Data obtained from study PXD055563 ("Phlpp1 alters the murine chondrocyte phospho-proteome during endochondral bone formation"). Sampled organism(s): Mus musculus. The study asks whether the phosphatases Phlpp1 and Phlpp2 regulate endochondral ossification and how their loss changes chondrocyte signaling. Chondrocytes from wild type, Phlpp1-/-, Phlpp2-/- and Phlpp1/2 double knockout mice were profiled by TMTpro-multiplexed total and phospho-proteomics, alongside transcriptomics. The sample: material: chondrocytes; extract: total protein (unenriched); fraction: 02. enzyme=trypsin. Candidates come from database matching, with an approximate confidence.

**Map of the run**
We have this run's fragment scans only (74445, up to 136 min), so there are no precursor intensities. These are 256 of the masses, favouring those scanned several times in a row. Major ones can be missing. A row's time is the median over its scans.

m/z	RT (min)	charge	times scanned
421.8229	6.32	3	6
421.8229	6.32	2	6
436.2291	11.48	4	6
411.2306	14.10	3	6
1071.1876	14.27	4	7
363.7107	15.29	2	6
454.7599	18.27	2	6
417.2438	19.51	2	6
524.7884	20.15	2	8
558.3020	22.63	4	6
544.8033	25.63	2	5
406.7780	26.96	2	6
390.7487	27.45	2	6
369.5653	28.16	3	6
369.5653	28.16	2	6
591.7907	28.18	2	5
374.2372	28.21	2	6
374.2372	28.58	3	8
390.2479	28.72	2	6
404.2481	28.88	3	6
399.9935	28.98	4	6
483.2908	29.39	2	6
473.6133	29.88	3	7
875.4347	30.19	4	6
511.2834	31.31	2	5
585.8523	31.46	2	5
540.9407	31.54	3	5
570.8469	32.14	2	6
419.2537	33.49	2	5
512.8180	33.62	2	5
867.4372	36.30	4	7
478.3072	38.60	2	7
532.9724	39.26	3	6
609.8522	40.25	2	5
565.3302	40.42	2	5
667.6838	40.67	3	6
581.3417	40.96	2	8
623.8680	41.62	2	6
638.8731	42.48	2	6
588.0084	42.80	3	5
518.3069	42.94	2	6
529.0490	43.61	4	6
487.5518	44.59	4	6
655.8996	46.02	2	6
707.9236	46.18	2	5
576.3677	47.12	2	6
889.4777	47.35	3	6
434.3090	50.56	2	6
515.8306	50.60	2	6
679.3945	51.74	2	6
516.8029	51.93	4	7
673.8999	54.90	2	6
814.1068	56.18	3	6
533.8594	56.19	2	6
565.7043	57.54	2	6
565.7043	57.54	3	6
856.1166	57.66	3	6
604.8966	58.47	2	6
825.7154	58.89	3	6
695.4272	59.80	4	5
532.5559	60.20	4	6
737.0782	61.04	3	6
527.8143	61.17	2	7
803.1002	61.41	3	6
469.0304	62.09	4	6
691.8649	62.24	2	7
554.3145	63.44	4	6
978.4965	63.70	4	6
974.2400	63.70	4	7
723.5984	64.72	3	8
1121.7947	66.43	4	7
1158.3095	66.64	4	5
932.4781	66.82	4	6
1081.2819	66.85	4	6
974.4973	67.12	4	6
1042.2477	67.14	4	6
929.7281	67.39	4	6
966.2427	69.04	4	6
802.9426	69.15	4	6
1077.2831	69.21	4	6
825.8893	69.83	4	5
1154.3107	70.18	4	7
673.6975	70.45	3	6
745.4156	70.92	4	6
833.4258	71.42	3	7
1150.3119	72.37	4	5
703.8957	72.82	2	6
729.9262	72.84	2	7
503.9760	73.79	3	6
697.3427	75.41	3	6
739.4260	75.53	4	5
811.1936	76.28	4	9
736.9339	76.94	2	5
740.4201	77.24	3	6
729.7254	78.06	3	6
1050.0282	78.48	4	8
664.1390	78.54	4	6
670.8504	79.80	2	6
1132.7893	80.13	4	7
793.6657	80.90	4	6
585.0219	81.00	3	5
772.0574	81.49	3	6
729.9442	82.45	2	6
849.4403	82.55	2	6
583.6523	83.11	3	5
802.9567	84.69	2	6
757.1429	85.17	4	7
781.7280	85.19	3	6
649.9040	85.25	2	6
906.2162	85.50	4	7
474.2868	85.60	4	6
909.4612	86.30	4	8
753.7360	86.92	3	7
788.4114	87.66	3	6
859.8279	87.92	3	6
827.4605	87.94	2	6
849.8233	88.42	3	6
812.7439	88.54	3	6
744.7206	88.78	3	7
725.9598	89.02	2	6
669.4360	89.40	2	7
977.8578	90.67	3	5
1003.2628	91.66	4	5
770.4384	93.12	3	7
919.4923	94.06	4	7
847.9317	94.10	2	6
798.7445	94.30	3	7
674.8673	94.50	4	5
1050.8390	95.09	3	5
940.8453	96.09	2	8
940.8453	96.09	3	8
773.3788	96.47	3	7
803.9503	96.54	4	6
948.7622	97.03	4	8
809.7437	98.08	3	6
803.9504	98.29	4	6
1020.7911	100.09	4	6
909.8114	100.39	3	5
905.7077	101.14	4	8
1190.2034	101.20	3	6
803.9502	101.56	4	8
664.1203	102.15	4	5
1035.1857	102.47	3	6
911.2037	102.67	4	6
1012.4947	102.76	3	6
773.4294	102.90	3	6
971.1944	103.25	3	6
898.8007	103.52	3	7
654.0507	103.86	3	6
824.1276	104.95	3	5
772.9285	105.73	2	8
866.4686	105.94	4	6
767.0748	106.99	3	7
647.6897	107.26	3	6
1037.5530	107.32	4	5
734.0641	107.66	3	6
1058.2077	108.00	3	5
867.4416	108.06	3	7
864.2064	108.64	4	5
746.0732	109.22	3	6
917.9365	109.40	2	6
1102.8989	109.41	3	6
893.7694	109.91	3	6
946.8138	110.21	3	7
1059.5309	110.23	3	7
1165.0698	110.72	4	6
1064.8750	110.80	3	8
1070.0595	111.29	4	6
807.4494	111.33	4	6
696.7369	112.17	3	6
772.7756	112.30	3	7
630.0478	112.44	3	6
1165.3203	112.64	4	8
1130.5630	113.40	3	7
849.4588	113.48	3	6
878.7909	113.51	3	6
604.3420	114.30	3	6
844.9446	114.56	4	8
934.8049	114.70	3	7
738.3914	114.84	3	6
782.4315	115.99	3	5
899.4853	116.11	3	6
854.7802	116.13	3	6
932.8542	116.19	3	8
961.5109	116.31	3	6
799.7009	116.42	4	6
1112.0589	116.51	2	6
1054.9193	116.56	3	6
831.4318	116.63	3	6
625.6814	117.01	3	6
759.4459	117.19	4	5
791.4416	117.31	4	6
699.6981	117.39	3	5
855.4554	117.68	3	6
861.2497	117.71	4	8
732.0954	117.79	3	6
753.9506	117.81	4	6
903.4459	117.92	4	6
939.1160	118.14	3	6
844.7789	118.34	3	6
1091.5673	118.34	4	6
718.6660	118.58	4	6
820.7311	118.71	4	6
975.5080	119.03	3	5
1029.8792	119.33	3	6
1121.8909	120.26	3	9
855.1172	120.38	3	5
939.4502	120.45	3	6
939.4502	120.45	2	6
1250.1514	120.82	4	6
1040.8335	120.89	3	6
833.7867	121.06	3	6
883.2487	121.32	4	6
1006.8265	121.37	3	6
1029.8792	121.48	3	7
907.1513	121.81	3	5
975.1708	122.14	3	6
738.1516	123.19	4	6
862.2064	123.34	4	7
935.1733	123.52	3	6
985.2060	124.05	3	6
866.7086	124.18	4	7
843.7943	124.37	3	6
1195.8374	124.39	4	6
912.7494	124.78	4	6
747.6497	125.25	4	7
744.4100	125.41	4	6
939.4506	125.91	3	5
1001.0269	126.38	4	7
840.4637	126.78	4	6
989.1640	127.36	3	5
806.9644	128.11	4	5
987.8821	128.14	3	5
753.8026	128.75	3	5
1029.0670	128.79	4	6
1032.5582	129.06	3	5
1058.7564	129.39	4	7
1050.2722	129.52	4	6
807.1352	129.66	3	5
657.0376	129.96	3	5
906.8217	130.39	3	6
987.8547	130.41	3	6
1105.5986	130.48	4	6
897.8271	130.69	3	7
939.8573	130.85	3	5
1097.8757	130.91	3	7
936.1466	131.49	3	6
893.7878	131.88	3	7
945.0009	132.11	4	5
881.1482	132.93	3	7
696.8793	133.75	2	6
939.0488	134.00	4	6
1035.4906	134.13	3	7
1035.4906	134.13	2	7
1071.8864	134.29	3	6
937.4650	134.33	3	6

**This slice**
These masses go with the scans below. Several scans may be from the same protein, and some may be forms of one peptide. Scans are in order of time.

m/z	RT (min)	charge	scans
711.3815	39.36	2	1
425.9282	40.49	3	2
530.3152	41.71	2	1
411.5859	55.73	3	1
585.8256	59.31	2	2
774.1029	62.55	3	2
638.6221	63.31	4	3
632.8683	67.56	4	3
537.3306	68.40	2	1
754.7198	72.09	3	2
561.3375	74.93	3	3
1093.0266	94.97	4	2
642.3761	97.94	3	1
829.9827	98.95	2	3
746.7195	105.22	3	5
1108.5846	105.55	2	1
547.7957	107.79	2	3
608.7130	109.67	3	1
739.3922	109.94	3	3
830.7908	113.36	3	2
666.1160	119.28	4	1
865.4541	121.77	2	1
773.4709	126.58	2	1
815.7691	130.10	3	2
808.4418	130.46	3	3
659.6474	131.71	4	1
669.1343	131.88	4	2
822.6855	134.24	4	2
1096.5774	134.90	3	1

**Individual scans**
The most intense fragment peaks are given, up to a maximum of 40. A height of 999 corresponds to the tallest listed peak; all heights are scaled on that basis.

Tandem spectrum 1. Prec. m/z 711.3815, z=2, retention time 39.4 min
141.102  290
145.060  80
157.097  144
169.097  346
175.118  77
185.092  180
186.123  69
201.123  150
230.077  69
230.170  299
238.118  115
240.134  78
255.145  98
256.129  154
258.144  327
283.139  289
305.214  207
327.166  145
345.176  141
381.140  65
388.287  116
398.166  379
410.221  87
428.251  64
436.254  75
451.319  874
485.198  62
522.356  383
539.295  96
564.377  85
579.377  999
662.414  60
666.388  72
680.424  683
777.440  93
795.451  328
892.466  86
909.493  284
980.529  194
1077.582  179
Peptide: SGLSPANDTGAK(tmtpro) (confidence 99%)
Protein: Glycylpeptide N-tetradecanoyltransferase 1 (Nmt1, O70310)
Identified fragments:
y1	451.319
y2	522.356
y3	579.377
y4	680.424
y5	795.451
y6	909.493
y7	980.529
y8	1077.582
y8 2+	539.295
b2	145.060
b3	258.144
b4	345.176
y4-H2O	662.414
y5-H2O	777.440
y6-NH3	892.466
b3-H2O	240.134
b4-H2O	327.166
int. PA-CO	141.102
int. SP-CO	157.097
int. PA	169.097
int. SP	185.092
int. LS	201.123
int. ND	230.077
int. SPA-H2O	238.118
int. SPA	256.129
int. PAN	283.139
int. PAND	398.166
cleaved tag	305.214

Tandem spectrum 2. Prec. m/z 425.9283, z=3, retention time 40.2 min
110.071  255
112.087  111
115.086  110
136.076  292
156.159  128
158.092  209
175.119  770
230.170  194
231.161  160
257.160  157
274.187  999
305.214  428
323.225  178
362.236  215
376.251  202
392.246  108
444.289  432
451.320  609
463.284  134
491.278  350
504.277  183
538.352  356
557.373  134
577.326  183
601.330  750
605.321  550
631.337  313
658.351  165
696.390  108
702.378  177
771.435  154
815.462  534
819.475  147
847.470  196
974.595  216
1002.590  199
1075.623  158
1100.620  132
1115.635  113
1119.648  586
Peptide: (tmtpro)-RLTPTEVR (confidence 99%)
Protein: Proteasome subunit alpha type-2 (Psma2, P49722)
Identified fragments:
y1	175.119
y2	274.187
y4	504.277
y5	601.330
y6	702.378
y7	815.462
b1 2+	231.161
b6	1002.590
y1-NH3	158.092
y2-NH3	257.160
b2-NH3	557.373
a6	974.595
R-NH3 immonium	112.087
cleaved tag	305.214

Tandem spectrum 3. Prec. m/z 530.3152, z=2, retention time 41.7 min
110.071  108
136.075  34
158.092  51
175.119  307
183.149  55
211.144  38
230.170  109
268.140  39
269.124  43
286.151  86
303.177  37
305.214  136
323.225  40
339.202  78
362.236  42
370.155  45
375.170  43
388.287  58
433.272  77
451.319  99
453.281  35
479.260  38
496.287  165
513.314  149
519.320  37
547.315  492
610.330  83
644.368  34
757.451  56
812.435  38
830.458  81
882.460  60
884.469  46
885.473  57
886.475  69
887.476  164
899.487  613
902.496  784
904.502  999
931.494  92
Peptide: (tmtpro)-GANPLQR (confidence 99%)
Protein: Mitochondrial disaggregase (Clpb, Q60649)
Identified fragments:
y1	175.119
y2	303.177
y4	513.314
b1	362.236
b2	433.272
b3	547.315
b4	644.368
b5	757.451
y1-NH3	158.092
y2-NH3	286.151
y4-NH3	496.287
y5-NH3	610.330
a3	519.320
int. PLQ	339.202
cleaved tag	305.214

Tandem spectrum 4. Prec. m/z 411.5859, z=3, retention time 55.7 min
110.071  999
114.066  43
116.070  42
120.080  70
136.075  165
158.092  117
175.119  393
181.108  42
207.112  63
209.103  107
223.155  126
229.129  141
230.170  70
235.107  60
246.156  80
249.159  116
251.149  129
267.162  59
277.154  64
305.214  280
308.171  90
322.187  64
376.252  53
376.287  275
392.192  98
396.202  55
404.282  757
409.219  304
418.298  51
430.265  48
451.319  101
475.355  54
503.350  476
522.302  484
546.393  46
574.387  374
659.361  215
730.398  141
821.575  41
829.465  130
Peptide: (tmtpro)-VVAHLYAR (confidence 99%)
Protein: Tudor-interacting repair regulator protein (Nudt16l1, Q8VHN8)
Identified fragments:
y1	175.119
y2	246.156
y3	409.219
y4	522.302
y5	659.361
y6	730.398
y7	829.465
b1	404.282
b2	503.350
b3	574.387
y1-NH3	158.092
y2-NH3	229.129
y3-NH3	392.192
a1	376.287
a2	475.355
a3	546.393
int. AH-CO	181.108
int. YA-CO	207.112
int. AH	209.103
int. HL-CO	223.155
int. YA	235.107
int. LY-CO	249.159
int. HL	251.149
int. LY	277.154
int. VAH	308.171
int. AHL	322.187
H immonium	110.071
Y immonium	136.075
cleaved tag	305.214

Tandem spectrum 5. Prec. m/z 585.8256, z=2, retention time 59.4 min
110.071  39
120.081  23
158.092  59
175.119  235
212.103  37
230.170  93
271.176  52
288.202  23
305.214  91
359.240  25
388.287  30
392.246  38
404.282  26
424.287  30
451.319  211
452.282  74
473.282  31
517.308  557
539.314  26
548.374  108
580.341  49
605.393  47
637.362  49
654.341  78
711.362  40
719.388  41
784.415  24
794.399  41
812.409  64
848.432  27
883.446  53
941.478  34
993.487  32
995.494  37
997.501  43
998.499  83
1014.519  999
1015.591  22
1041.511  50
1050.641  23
Peptide: (tmtpro)-SFDGTALR (confidence 99%)
Protein: HEAT repeat-containing protein 3 (Heatr3, Q8BQM4)
Identified fragments:
y1	175.119
y2	288.202
y3	359.240
y5	517.308
b1	392.246
b2	539.314
b3	654.341
b4	711.362
b5	812.409
b6	883.446
y1-NH3	158.092
y2-NH3	271.176
b5-H2O	794.399
a5	784.415
F immonium	120.081
cleaved tag	305.214

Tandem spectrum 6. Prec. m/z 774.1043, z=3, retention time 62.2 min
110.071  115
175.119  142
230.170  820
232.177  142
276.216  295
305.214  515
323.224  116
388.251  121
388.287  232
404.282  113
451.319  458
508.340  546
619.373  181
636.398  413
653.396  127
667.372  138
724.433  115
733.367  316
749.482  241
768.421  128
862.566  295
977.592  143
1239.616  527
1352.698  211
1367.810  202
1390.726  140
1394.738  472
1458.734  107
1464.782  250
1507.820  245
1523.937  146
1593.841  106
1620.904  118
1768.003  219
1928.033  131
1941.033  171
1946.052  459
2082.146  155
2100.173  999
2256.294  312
Peptide: (tmtpro)-M(ox)TEDNK(tmtpro)DLIQGK(tmtpro) (confidence 99%)
Protein: Protein disulfide-isomerase A3 (Pdia3, P27773)
Identified fragments:
y1	451.319
y2	508.340
y3	636.398
y4	749.482
y5	862.566
y6	977.592
y8	1523.937
y10	1768.003
b7	1458.734
y3-NH3	619.373
b4-CH4SO	733.367
b7-CH4SO	1394.738
b8-CH4SO	1507.820
b9-CH4SO	1620.904
precursor-NH3 3+	768.421
cleaved tag	305.214

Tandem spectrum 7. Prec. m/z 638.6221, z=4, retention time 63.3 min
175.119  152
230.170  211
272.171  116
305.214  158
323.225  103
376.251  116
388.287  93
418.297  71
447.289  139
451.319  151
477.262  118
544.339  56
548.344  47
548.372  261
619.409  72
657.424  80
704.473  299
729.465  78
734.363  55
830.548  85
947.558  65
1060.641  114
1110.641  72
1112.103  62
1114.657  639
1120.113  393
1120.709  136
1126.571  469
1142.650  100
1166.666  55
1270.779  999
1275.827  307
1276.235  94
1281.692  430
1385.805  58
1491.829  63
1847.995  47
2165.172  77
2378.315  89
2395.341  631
Peptide: (tmtpro)-GDQEK(tmtpro)DPLLQDK(tmtpro)PR (confidence 99%)
Protein: Transmembrane glycoprotein NMB (Gpnmb, Q99P91)
Identified fragments:
y1	175.119
y2	272.171
y3	704.473
y5	947.558
y6	1060.641
y8	1270.779
y9	1385.805
b2	477.262
b4	734.363
b5	1166.666
b6	1281.692
b8	1491.829
b11	1847.995
precursor 2+	1276.235
cleaved tag	305.214

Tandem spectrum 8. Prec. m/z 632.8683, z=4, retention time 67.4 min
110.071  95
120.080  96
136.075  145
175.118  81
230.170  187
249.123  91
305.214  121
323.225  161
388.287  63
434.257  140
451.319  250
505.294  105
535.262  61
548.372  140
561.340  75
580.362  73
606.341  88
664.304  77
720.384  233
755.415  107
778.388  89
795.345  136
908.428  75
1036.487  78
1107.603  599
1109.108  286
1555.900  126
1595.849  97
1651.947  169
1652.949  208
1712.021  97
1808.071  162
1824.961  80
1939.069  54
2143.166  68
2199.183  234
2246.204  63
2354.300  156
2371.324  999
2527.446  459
Peptide: (tmtpro)-EATNPPIIQEEK(tmtpro)PK(tmtpro) plus a sodium ion in place of a proton (+21.982 Da), site not determined (confidence 90%)
Protein: Protein disulfide-isomerase A3 (Pdia3, P27773)
Identified fragments:
y1	451.319
y2	548.372
y9	1712.021
b1	434.257
b2	505.294
b3	606.341
b4	720.384
cleaved tag	305.214

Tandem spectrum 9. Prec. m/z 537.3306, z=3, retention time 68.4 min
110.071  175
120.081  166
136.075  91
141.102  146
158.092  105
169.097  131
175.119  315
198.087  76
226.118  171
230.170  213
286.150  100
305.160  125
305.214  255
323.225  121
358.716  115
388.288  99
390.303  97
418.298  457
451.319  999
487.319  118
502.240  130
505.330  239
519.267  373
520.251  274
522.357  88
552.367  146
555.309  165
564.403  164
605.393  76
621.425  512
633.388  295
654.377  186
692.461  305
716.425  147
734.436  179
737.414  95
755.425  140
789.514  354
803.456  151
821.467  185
Peptide: (tmtpro)-LSQTSPAGLK(tmtpro) (confidence 99%)
Protein: Integrator complex subunit 5 (Ints5, Q8CHT3)
Identified fragments:
y1	451.319
y2	564.403
y3	621.425
y4	692.461
y5	789.514
b1	418.298
b2	505.330
b3	633.388
b4	734.436
b5	821.467
b2-H2O	487.319
b4-H2O	716.425
b5-H2O	803.456
a1	390.303
a3	605.393
int. PA-CO	141.102
int. PA	169.097
int. PAG	226.118
cleaved tag	305.214

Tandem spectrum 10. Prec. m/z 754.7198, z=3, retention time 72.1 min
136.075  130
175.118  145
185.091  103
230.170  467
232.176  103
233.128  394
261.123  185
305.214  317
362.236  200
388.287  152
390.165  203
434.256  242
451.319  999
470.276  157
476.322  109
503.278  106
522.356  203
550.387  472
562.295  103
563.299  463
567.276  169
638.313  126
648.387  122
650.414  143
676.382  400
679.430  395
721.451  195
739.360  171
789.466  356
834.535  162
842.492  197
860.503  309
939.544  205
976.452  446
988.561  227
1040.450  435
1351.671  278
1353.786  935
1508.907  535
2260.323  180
Peptide: (tmtpro)-M(ox)DATAN(deam)DVPSPYEVK(tmtpro) (confidence 95%)
Protein: Protein disulfide-isomerase A3 (Pdia3, P27773)
Identified fragments:
y1	451.319
y2	550.387
y3	679.430
y4	842.492
y5	939.544
y5 2+	470.276
b2	567.276
b3	638.313
b4	739.360
b7	1040.450
b2-CH4SO	503.278
b7-CH4SO	976.452
int. PYE	390.165
Y immonium	136.075
cleaved tag	305.214

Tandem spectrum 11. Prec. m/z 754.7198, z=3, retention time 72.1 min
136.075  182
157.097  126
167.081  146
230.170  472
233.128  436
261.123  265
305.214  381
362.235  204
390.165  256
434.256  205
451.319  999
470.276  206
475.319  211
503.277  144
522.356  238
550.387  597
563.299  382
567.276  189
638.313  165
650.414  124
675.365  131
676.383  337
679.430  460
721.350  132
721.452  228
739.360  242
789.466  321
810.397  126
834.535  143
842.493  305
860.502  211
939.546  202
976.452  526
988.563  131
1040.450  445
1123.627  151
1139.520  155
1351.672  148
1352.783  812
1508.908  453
Same precursor as scan 10 and at about the same time. Shared peaks include scan 10's b4, b7, y1, y2, y3, y4, y5 and y5 2+.
Peptide: (tmtpro)-M(ox)DATAN(deam)DVPSPYEVK(tmtpro) (confidence 95%)
Protein: Protein disulfide-isomerase A3 (Pdia3, P27773)
Identified fragments:
y1	451.319
y2	550.387
y3	679.430
y4	842.493
y5	939.546
y5 2+	470.276
y7	1123.627
b2	567.276
b3	638.313
b4	739.360
b5	810.397
b7	1040.450
b8	1139.520
b2-CH4SO	503.277
b4-CH4SO	675.365
b4-H2O	721.350
b7-CH4SO	976.452
int. PYE	390.165
Y immonium	136.075
cleaved tag	305.214

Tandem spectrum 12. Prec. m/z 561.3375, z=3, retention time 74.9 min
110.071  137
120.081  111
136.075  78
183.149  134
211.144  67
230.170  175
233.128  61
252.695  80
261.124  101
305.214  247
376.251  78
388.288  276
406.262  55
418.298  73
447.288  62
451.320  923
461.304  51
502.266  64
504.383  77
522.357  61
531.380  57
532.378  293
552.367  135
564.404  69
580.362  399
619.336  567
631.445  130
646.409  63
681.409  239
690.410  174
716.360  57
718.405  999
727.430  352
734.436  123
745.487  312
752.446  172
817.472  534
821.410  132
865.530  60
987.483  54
Peptide: (tmtpro)-AAN(deam)GVVLATEK(tmtpro) (confidence 98%)
Protein: Proteasome subunit alpha type-2 (Psma2, P49722)
Identified fragments:
y1	451.320
y2	580.362
y3	681.409
y4	752.446
y5	865.530
b1	376.251
b2	447.288
b4	619.336
b5	718.405
b6	817.472
y4-H2O	734.436
a5	690.410
cleaved tag	305.214

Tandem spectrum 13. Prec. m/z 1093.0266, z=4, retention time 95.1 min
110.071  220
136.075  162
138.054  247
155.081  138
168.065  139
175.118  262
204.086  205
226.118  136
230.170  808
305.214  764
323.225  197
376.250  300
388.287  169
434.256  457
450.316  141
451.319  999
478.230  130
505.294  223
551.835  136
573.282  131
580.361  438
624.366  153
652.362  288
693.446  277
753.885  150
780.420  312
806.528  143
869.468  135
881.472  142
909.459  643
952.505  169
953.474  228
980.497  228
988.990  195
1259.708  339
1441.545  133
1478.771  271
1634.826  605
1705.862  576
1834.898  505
Peptide: (tmtpro)-RPQFSPIESC(cam)QAEAAAASNGTGDEEDDGPAAELLEK(tmtpro) (confidence 90%)
Protein: HEAT repeat-containing protein 3 (Heatr3, Q8BQM4)
Identified fragments:
y1	451.319
y2	580.361
y3	693.446
y4	806.528
b8	1259.708
b10 2+	753.885
b11	1634.826
b12	1705.862
b13	1834.898
b14 2+	953.474
b15 2+	988.990
int. GP	155.081
int. PQ	226.118
cleaved tag	305.214

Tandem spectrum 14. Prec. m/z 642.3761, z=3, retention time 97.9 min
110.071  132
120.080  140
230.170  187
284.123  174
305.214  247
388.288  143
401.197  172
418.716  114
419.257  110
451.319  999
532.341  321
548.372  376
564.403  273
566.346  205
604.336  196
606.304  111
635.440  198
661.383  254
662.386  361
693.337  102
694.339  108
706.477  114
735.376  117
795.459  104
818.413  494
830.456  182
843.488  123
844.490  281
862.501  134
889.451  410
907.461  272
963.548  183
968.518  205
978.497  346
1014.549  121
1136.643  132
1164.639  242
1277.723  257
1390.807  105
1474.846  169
Peptide: (tmtpro)-QGNMTAALQAALK(tmtpro) (confidence 99%)
Protein: Actin-related protein 2/3 complex subunit 5 (Arpc5, Q3UC32)
Identified fragments:
y1	451.319
y2	564.403
y3	635.440
y4	706.477
b3	604.336
b4	735.376
b6	907.461
b7	978.497
y12-H2O	1474.846
b5-H2O	818.413
b6-H2O	889.451
cleaved tag	305.214

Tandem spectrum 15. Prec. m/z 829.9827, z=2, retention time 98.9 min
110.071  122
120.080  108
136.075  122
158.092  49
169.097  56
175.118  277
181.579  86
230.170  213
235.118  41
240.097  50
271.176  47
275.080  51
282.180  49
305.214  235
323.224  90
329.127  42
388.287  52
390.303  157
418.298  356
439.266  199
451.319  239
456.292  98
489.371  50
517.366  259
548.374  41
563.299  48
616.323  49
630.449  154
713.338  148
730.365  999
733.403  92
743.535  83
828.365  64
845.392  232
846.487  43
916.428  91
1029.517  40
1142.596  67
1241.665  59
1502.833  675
Peptide: (tmtpro)-LVILAN(deam)NC(cam)PALR (confidence 99%)
Protein: Large ribosomal subunit protein eL30 (Rpl30, P62889)
Identified fragments:
y1	175.118
y4	456.292
y5	616.323
y6	730.365
y7	845.392
y8	916.428
y9	1029.517
y10	1142.596
y11	1241.665
b1	418.298
b2	517.366
b3	630.449
b4	743.535
y1-NH3	158.092
y2-NH3	271.176
y4-NH3	439.266
y6-NH3	713.338
y7-NH3	828.365
a1	390.303
a2	489.371
int. PA	169.097
int. NC(cam)	275.080
int. PAL	282.180
int. C(cam)PA	329.127
cleaved tag	305.214

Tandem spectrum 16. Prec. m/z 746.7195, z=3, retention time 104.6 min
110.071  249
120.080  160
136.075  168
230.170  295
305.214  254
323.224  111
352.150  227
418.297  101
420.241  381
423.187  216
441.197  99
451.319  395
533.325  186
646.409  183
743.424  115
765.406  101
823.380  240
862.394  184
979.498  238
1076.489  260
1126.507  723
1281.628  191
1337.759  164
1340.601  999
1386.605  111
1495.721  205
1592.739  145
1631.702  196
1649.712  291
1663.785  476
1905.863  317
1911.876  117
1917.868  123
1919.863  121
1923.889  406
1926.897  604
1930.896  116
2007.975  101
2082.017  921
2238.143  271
Peptide: (tmtpro)-DLLTAYYDVDYEK(tmtpro), carrying a sodium ion in place of a proton (+21.982 Da) at an undetermined site (confidence 90%)
Protein: Protein disulfide-isomerase A3 (Pdia3, P27773)
Identified fragments:
y1	451.319
y3	743.424
y5	979.498
y10	1592.739
b1	420.241
b2	533.325
b3	646.409
b10	1495.721
precursor	2238.143
Y immonium	136.075
cleaved tag	305.214

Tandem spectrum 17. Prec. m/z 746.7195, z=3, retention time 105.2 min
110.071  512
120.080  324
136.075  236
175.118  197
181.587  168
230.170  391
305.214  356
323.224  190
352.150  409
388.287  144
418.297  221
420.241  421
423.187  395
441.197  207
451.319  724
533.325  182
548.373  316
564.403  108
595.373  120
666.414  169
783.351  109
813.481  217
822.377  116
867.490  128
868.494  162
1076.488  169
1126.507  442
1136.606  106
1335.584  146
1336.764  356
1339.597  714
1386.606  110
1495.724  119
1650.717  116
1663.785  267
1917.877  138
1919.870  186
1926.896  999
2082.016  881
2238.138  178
Peptide: (tmtpro)-DLLTAYYDVDYEK(tmtpro) plus a sodium ion in place of a proton (+21.982 Da), site not determined (confidence 35%)
Protein: Protein disulfide-isomerase A3 (Pdia3, P27773), if the peptide is right
Identified fragments:
y1	451.319
b1	420.241
b2	533.325
b10	1495.724
precursor	2238.138
Y immonium	136.075
cleaved tag	305.214

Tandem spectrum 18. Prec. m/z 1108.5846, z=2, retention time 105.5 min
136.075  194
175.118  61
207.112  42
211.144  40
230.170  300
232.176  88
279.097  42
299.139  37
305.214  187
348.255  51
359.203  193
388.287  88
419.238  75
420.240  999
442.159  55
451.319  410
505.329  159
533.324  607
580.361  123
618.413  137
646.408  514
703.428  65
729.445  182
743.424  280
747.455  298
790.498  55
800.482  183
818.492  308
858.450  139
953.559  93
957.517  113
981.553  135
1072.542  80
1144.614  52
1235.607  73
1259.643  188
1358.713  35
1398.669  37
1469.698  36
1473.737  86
Relative to scan 16, the neutral mass is about 21.98 Da lighter. The peaks in common include that scan's b1, b2, b3, y1 and y3. Moved by the same mass: that scan's b10 to 1473.737, y5 to 957.517.
Peptide: (tmtpro)-DLLTAYYDVDYEK(tmtpro) (confidence 99%)
Protein: Protein disulfide-isomerase A3 (Pdia3, P27773)
Identified fragments:
y1	451.319
y2	580.361
y3	743.424
y4	858.450
y5	957.517
y6	1072.542
y7	1235.607
y8	1398.669
y9	1469.698
b1	420.240
b2	533.324
b3	646.408
b4	747.455
b5	818.492
b6	981.553
b7	1144.614
b8	1259.643
b9	1358.713
b10	1473.737
b4-H2O	729.445
b5-H2O	800.482
a2	505.329
a3	618.413
a5	790.498
a6	953.559
int. YD	279.097
int. YYD	442.159
Y immonium	136.075
cleaved tag	305.214

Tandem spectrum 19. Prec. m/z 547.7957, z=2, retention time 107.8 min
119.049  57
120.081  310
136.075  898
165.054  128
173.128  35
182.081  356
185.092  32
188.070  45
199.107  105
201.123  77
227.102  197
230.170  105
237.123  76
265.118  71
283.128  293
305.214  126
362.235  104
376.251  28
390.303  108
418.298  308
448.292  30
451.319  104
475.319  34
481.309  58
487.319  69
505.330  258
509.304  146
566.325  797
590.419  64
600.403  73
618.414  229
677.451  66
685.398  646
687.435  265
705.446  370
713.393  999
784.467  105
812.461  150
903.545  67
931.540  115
Peptide: no confident match

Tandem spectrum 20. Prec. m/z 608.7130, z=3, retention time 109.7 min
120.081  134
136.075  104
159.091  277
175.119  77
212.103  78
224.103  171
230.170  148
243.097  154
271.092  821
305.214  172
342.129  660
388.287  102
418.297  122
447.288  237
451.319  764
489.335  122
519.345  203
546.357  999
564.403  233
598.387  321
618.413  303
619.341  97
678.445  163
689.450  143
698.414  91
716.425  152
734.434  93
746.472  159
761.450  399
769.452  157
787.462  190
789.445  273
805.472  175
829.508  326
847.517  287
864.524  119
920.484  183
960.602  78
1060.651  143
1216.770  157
Peptide: (tmtpro)-TLVAGTIWNLK(tmtpro) (confidence 98%)
Protein: HEAT repeat-containing protein 3 (Heatr3, Q8BQM4)
Identified fragments:
y1	451.319
y2	564.403
y3	678.445
y4	864.524
b2	519.345
b3	618.413
b4	689.450
b5	746.472
b6	847.517
b7	960.602
y6-H2O	1060.651
b6-H2O	829.508
W immonium	159.091
cleaved tag	305.214

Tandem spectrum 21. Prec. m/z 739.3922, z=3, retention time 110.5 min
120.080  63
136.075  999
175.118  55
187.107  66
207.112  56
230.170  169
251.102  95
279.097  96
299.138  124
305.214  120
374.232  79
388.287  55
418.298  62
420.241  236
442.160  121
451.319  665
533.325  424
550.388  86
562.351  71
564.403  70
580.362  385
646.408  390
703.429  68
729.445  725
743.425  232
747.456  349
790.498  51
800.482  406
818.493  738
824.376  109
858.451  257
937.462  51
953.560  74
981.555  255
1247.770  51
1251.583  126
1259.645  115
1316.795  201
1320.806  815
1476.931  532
The same neutral mass as scan 18, at another charge, but 5 min later. The peaks in common include that scan's b4, b5, b6, b8, y1, y2, y3 and y4.
Peptide: (tmtpro)-DLLTAYYDVDYEK(tmtpro) (confidence 99%)
Protein: Protein disulfide-isomerase A3 (Pdia3, P27773)
Identified fragments:
y1	451.319
y2	580.362
y3	743.425
y4	858.451
b1	420.241
b2	533.325
b3	646.408
b4	747.456
b5	818.493
b6	981.555
b8	1259.645
y2-H2O	562.351
b4-H2O	729.445
b5-H2O	800.482
a5	790.498
a6	953.560
int. YD-CO	251.102
int. YD	279.097
int. YYD	442.160
Y immonium	136.075
cleaved tag	305.214

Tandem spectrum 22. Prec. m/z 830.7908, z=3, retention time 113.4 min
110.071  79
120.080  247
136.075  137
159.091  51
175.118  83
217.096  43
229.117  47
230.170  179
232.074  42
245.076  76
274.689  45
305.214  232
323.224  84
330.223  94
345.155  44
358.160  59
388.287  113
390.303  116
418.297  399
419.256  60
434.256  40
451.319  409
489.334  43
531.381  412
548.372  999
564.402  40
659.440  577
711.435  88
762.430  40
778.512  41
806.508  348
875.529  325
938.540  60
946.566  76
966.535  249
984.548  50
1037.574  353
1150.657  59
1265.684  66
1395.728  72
Peptide: (tmtpro)-LIQFC(cam)AIDELGTNYPK(tmtpro) (confidence 99%)
Protein: SAP30-binding protein (Sap30bp, Q02614)
Identified fragments:
y1	451.319
y2	548.372
y2 2+	274.689
y3	711.435
b1	418.297
b2	531.381
b3	659.440
b4	806.508
b5	966.535
b6	1037.574
b7	1150.657
b8	1265.684
a1	390.303
a4	778.512
a5	938.540
int. ID	229.117
int. C(cam)A	232.074
int. DE	245.076
int. IDE	358.160
F immonium	120.080
Y immonium	136.075
cleaved tag	305.214

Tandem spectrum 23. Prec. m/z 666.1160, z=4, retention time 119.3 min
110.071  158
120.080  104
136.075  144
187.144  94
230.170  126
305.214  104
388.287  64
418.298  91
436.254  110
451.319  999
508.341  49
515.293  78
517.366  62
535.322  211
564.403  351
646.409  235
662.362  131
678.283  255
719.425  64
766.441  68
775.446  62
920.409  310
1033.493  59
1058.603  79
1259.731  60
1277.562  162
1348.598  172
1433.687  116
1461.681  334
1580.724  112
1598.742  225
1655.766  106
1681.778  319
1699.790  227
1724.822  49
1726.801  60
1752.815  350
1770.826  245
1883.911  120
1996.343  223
Peptide: RYNEDLELEDAIHTAILTLK(tmtpro) (confidence 99%)
Protein: Proteasome subunit alpha type-2 (Psma2, P49722)
Identified fragments:
y1	451.319
y2	564.403
b5	678.283
b7	920.409
b8	1033.493
b10	1277.562
b11	1348.598
b12	1461.681
b13	1598.742
b14	1699.790
b15	1770.826
b16	1883.911
b13-H2O	1580.724
b14-H2O	1681.778
b15-H2O	1752.815
a12	1433.687
H immonium	110.071
Y immonium	136.075
cleaved tag	305.214

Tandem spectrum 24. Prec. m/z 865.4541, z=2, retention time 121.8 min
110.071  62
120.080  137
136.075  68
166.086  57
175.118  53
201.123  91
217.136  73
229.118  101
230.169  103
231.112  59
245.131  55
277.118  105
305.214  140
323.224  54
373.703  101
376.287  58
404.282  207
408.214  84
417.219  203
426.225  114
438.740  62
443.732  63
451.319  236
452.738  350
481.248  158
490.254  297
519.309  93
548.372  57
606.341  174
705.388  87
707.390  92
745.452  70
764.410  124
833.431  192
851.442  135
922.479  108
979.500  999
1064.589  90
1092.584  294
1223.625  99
Peptide: (tmtpro)-VSDTGSAGLMLVEF (confidence 99%)
Protein: Protein disulfide-isomerase A3 (Pdia3, P27773)
Identified fragments:
y1	166.086
b1	404.282
b3	606.341
b4	707.390
b5	764.410
b6	851.442
b7	922.479
b8	979.500
b9	1092.584
b10	1223.625
y2-H2O	277.118
b6-H2O	833.431
a1	376.287
a9	1064.589
int. VE-CO	201.123
int. LM-CO	217.136
int. VE	229.118
int. LM	245.131
F immonium	120.080
cleaved tag	305.214

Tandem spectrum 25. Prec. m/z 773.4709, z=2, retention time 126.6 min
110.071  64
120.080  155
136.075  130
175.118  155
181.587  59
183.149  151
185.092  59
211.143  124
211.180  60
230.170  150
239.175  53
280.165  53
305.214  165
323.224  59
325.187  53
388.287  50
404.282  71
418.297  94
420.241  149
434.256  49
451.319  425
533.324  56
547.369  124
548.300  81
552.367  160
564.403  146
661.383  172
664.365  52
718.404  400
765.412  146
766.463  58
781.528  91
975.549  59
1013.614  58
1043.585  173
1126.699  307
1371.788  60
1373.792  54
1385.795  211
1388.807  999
Peptide: (tmtpro)-DIMTPLVALLR (confidence 99%)
Protein: HEAT repeat-containing protein 3 (Heatr3, Q8BQM4)
Identified fragments:
y1	175.118
y7	781.528
y9	1013.614
y10	1126.699
b1	420.241
b2	533.324
b3	664.365
b4	765.412
b6	975.549
cleaved tag	305.214
Likely interfering peptide: (tmtpro)-EGGLGPLNIPLLADVTK(tmtpro), charge 3, m/z 772.47; its peaks: y1 451.319, b3 548.300, y2 552.367, b4 661.383, b5 718.404, y4 766.463

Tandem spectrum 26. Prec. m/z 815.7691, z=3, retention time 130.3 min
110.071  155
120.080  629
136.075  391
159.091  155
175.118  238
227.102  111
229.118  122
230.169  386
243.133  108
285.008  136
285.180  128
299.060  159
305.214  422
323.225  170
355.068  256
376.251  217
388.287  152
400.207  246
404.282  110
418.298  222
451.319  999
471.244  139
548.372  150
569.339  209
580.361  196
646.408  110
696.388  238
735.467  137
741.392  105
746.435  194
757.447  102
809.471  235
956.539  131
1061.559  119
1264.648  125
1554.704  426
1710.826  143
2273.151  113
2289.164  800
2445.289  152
Peptide: (tmtpro)-ALEQFLQEYFDGNLK(tmtpro) plus a sodium ion in place of a proton (+21.982 Da), site not determined (confidence 40%)
Protein: Protein disulfide-isomerase A3 (Pdia3, P27773), if the peptide is right
Identified fragments:
y1	451.319
y4	735.467
b1	376.251
b4	746.435
b11	1710.826
precursor	2445.289
F immonium	120.080
Y immonium	136.075
cleaved tag	305.214

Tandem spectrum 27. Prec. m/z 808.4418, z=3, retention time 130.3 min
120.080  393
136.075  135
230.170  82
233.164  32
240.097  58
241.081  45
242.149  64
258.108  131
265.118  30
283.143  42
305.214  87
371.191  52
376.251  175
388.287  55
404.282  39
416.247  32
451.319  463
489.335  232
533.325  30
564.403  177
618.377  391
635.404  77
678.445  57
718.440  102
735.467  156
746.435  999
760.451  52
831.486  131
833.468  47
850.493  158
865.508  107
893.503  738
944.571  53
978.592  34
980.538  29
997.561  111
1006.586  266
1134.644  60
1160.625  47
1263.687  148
Peptide: (tmtpro)-ALEQFLQEYFDGNLK(tmtpro) (confidence 99%)
Protein: Protein disulfide-isomerase A3 (Pdia3, P27773)
Identified fragments:
y1	451.319
y2	564.403
y3	678.445
y4	735.467
y5	850.493
y6	997.561
y7	1160.625
b1	376.251
b2	489.335
b3	618.377
b4	746.435
b5	893.503
b6	1006.586
b7	1134.644
b8	1263.687
y4-NH3	718.440
y5-NH3	833.468
y6-NH3	980.538
a5	865.508
a6	978.592
int. EQ-H2O	240.097
int. LQ	242.149
int. EQ	258.108
int. LEQ	371.191
F immonium	120.080
Y immonium	136.075
cleaved tag	305.214

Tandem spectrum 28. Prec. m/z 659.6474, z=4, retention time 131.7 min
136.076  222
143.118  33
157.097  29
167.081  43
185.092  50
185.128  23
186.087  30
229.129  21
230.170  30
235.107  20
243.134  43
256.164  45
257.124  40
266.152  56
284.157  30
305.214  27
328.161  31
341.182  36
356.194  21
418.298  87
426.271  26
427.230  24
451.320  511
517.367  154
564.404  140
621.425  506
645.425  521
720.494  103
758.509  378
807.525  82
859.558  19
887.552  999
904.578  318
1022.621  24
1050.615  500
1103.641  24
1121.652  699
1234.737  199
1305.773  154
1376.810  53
Peptide: (tmtpro)-LVQIEYALAAVAGGAPSVGIK(tmtpro) (confidence 99%)
Protein: Proteasome subunit alpha type-2 (Psma2, P49722)
Identified fragments:
y1	451.320
y2	564.404
y3	621.425
y4	720.494
y5	807.525
y6	904.578
b1	418.298
b2	517.367
b3	645.425
b4	758.509
b5	887.552
b6	1050.615
b7	1121.652
b8	1234.737
b9	1305.773
b10	1376.810
b7-H2O	1103.641
a5	859.558
a6	1022.621
int. VG	157.097
int. PS-H2O	167.081
int. PS	185.092
int. AL	185.128
int. AGG	186.087
int. YA	235.107
int. IE	243.134
int. ALA	256.164
int. AGGA	257.124
int. PSVG	341.182
Y immonium	136.076
cleaved tag	305.214

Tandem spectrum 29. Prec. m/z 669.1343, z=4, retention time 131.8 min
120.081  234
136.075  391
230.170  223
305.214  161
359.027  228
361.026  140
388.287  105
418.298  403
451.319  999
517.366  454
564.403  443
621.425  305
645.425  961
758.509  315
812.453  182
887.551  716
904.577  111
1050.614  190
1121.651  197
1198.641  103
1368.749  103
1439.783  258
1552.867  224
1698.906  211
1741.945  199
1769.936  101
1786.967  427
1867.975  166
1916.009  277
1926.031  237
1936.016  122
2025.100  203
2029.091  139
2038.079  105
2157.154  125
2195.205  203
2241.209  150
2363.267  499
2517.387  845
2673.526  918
Peptide: unknown

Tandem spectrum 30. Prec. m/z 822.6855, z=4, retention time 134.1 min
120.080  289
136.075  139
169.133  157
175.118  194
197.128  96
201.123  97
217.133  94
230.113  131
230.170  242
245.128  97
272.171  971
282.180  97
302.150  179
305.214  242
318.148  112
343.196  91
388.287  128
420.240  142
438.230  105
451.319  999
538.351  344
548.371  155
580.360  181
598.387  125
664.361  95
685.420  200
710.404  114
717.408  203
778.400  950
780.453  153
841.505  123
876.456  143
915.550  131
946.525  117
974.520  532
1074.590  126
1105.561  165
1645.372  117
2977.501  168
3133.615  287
Peptide: (tmtpro)-DPSLVVTGEALDALFDVFADGEAAEK(tmtpro) (confidence 60%)
Protein: HEAT repeat-containing protein 3 (Heatr3, Q8BQM4), if the peptide is right
Identified fragments:
y1	451.319
y2	580.360
b1	420.240
b4	717.408
b6	915.550
F immonium	120.080
cleaved tag	305.214

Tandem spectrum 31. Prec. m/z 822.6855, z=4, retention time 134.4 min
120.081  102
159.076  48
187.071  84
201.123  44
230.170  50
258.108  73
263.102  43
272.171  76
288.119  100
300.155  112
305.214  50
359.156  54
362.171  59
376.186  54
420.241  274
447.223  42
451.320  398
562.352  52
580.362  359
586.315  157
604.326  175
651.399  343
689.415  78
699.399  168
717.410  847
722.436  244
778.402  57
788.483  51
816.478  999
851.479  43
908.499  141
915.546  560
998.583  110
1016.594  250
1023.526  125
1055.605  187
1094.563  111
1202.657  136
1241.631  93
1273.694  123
Peptide: (tmtpro)-DPSLVVTGEALDALFDVFADGEAAEK(tmtpro) (confidence 99%)
Protein: HEAT repeat-containing protein 3 (Heatr3, Q8BQM4)
Identified fragments:
y1	451.320
y2	580.362
y3	651.399
y4	722.436
y5	851.479
y6	908.499
y7	1023.526
y8	1094.563
y9	1241.631
b1	420.241
b3	604.326
b4	717.410
b5	816.478
b6	915.546
b7	1016.594
b9	1202.657
b10	1273.694
y2-H2O	562.352
b3-H2O	586.315
b4-H2O	699.399
b7-H2O	998.583
b8-H2O	1055.605
a4	689.415
a5	788.483
int. TG	159.076
int. GE	187.071
int. SL	201.123
int. GEA	258.108
int. FD	263.102
int. TGE	288.119
int. ALD	300.155
int. TGEA	359.156
int. FDV	362.171
int. LFD	376.186
int. DALF	447.223
F immonium	120.081
cleaved tag	305.214

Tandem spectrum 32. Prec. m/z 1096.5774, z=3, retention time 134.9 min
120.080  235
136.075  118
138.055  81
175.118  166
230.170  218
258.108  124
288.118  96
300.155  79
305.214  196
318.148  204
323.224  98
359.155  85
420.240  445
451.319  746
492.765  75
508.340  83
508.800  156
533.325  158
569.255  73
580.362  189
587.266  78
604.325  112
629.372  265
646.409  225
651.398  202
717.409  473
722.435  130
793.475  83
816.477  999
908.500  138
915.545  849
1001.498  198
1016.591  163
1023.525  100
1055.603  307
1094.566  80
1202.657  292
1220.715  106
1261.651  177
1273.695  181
The same neutral mass as scan 31, at another charge. The peaks in common include that scan's b10, y1, y2, y3, y4, y6, y7 and y8.
Peptide: (tmtpro)-DPSLVVTGEALDALFDVFADGEAAEK(tmtpro) (confidence 99%)
Protein: HEAT repeat-containing protein 3 (Heatr3, Q8BQM4)
Identified fragments:
y1	451.319
y2	580.362
y3	651.398
y4	722.435
y6	908.500
y7	1023.525
y8	1094.566
b1	420.240
b3	604.325
b4	717.409
b5	816.477
b6	915.545
b7	1016.591
b9	1202.657
b10	1273.695
b8-H2O	1055.603
int. GEA	258.108
int. TGE	288.118
int. ALD	300.155
int. TGEA	359.155
F immonium	120.080
cleaved tag	305.214

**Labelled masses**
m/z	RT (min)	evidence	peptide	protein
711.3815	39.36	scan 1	SGLSPANDTGAK(tmtpro)	Nmt1
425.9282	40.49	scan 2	(tmtpro)-RLTPTEVR	Psma2
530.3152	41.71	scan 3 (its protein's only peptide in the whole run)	(tmtpro)-GANPLQR	Clpb (rests on one peptide)
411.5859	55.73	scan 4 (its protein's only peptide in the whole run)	(tmtpro)-VVAHLYAR	Nudt16l1 (rests on one peptide)
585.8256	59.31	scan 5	(tmtpro)-SFDGTALR	Heatr3
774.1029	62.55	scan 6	(tmtpro)-M(ox)TEDNK(tmtpro)DLIQGK(tmtpro)	Pdia3
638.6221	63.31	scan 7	(tmtpro)-GDQEK(tmtpro)DPLLQDK(tmtpro)PR	Gpnmb
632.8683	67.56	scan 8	(tmtpro)-EATNPPIIQEEK(tmtpro)PK(tmtpro) plus a sodium ion in place of a proton (+21.982 Da), site not determined	Pdia3
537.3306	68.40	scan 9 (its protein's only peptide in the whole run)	(tmtpro)-LSQTSPAGLK(tmtpro)	Ints5 (rests on one peptide)
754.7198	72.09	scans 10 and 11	(tmtpro)-M(ox)DATAN(deam)DVPSPYEVK(tmtpro)	Pdia3
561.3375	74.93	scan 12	(tmtpro)-AAN(deam)GVVLATEK(tmtpro)	Psma2
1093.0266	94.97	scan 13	(tmtpro)-RPQFSPIESC(cam)QAEAAAASNGTGDEEDDGPAAELLEK(tmtpro)	Heatr3
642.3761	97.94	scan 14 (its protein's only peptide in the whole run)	(tmtpro)-QGNMTAALQAALK(tmtpro)	Arpc5 (rests on one peptide)
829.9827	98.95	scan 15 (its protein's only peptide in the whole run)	(tmtpro)-LVILAN(deam)NC(cam)PALR	Rpl30 (rests on one peptide)
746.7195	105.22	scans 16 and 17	(tmtpro)-DLLTAYYDVDYEK(tmtpro) with a sodium ion in place of a proton (+21.982 Da) (unlocalised)	Pdia3
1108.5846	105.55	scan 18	(tmtpro)-DLLTAYYDVDYEK(tmtpro)	Pdia3
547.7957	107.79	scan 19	no label	-
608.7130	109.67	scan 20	(tmtpro)-TLVAGTIWNLK(tmtpro)	Heatr3
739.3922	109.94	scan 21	(tmtpro)-DLLTAYYDVDYEK(tmtpro)	Pdia3
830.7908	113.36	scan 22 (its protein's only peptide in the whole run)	(tmtpro)-LIQFC(cam)AIDELGTNYPK(tmtpro)	Sap30bp (rests on one peptide)
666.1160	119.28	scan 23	RYNEDLELEDAIHTAILTLK(tmtpro)	Psma2
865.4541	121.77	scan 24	(tmtpro)-VSDTGSAGLMLVEF	Pdia3
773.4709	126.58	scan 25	(tmtpro)-DIMTPLVALLR	Heatr3
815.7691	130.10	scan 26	(tmtpro)-ALEQFLQEYFDGNLK(tmtpro) + a sodium ion in place of a proton (+21.982 Da) (site open) (only a guess)	Pdia3, if the peptide is right
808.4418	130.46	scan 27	(tmtpro)-ALEQFLQEYFDGNLK(tmtpro)	Pdia3
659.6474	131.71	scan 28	(tmtpro)-LVQIEYALAAVAGGAPSVGIK(tmtpro)	Psma2
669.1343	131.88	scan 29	no label	-
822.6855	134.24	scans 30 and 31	(tmtpro)-DPSLVVTGEALDALFDVFADGEAAEK(tmtpro)	Heatr3
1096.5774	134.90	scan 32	(tmtpro)-DPSLVVTGEALDALFDVFADGEAAEK(tmtpro)	Heatr3

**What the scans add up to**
- Scans 2, 12, 23 and 28: 4 peptides of Proteasome subunit alpha type-2 (Psma2, P49722). These scans cover residues 19-50, 177-196 and 220-227 of its 234 residues.
- Scans 5, 13, 20, 25, 31 and 32: 5 peptides of HEAT repeat-containing protein 3 (Heatr3, Q8BQM4). These scans cover residues 11-46, 122-132, 223-230, 250-260 and 593-618 of its 679 residues. Scan 30 may belong here too.
- Scans 6, 8, 10, 11, 16, 18, 21, 24 and 27: 6 peptides of Protein disulfide-isomerase A3 (Pdia3, P27773). These scans cover residues 39-52, 247-271, 348-362, 434-448 and 483-496 of its 505 residues. Scans 17 and 26 may belong here too.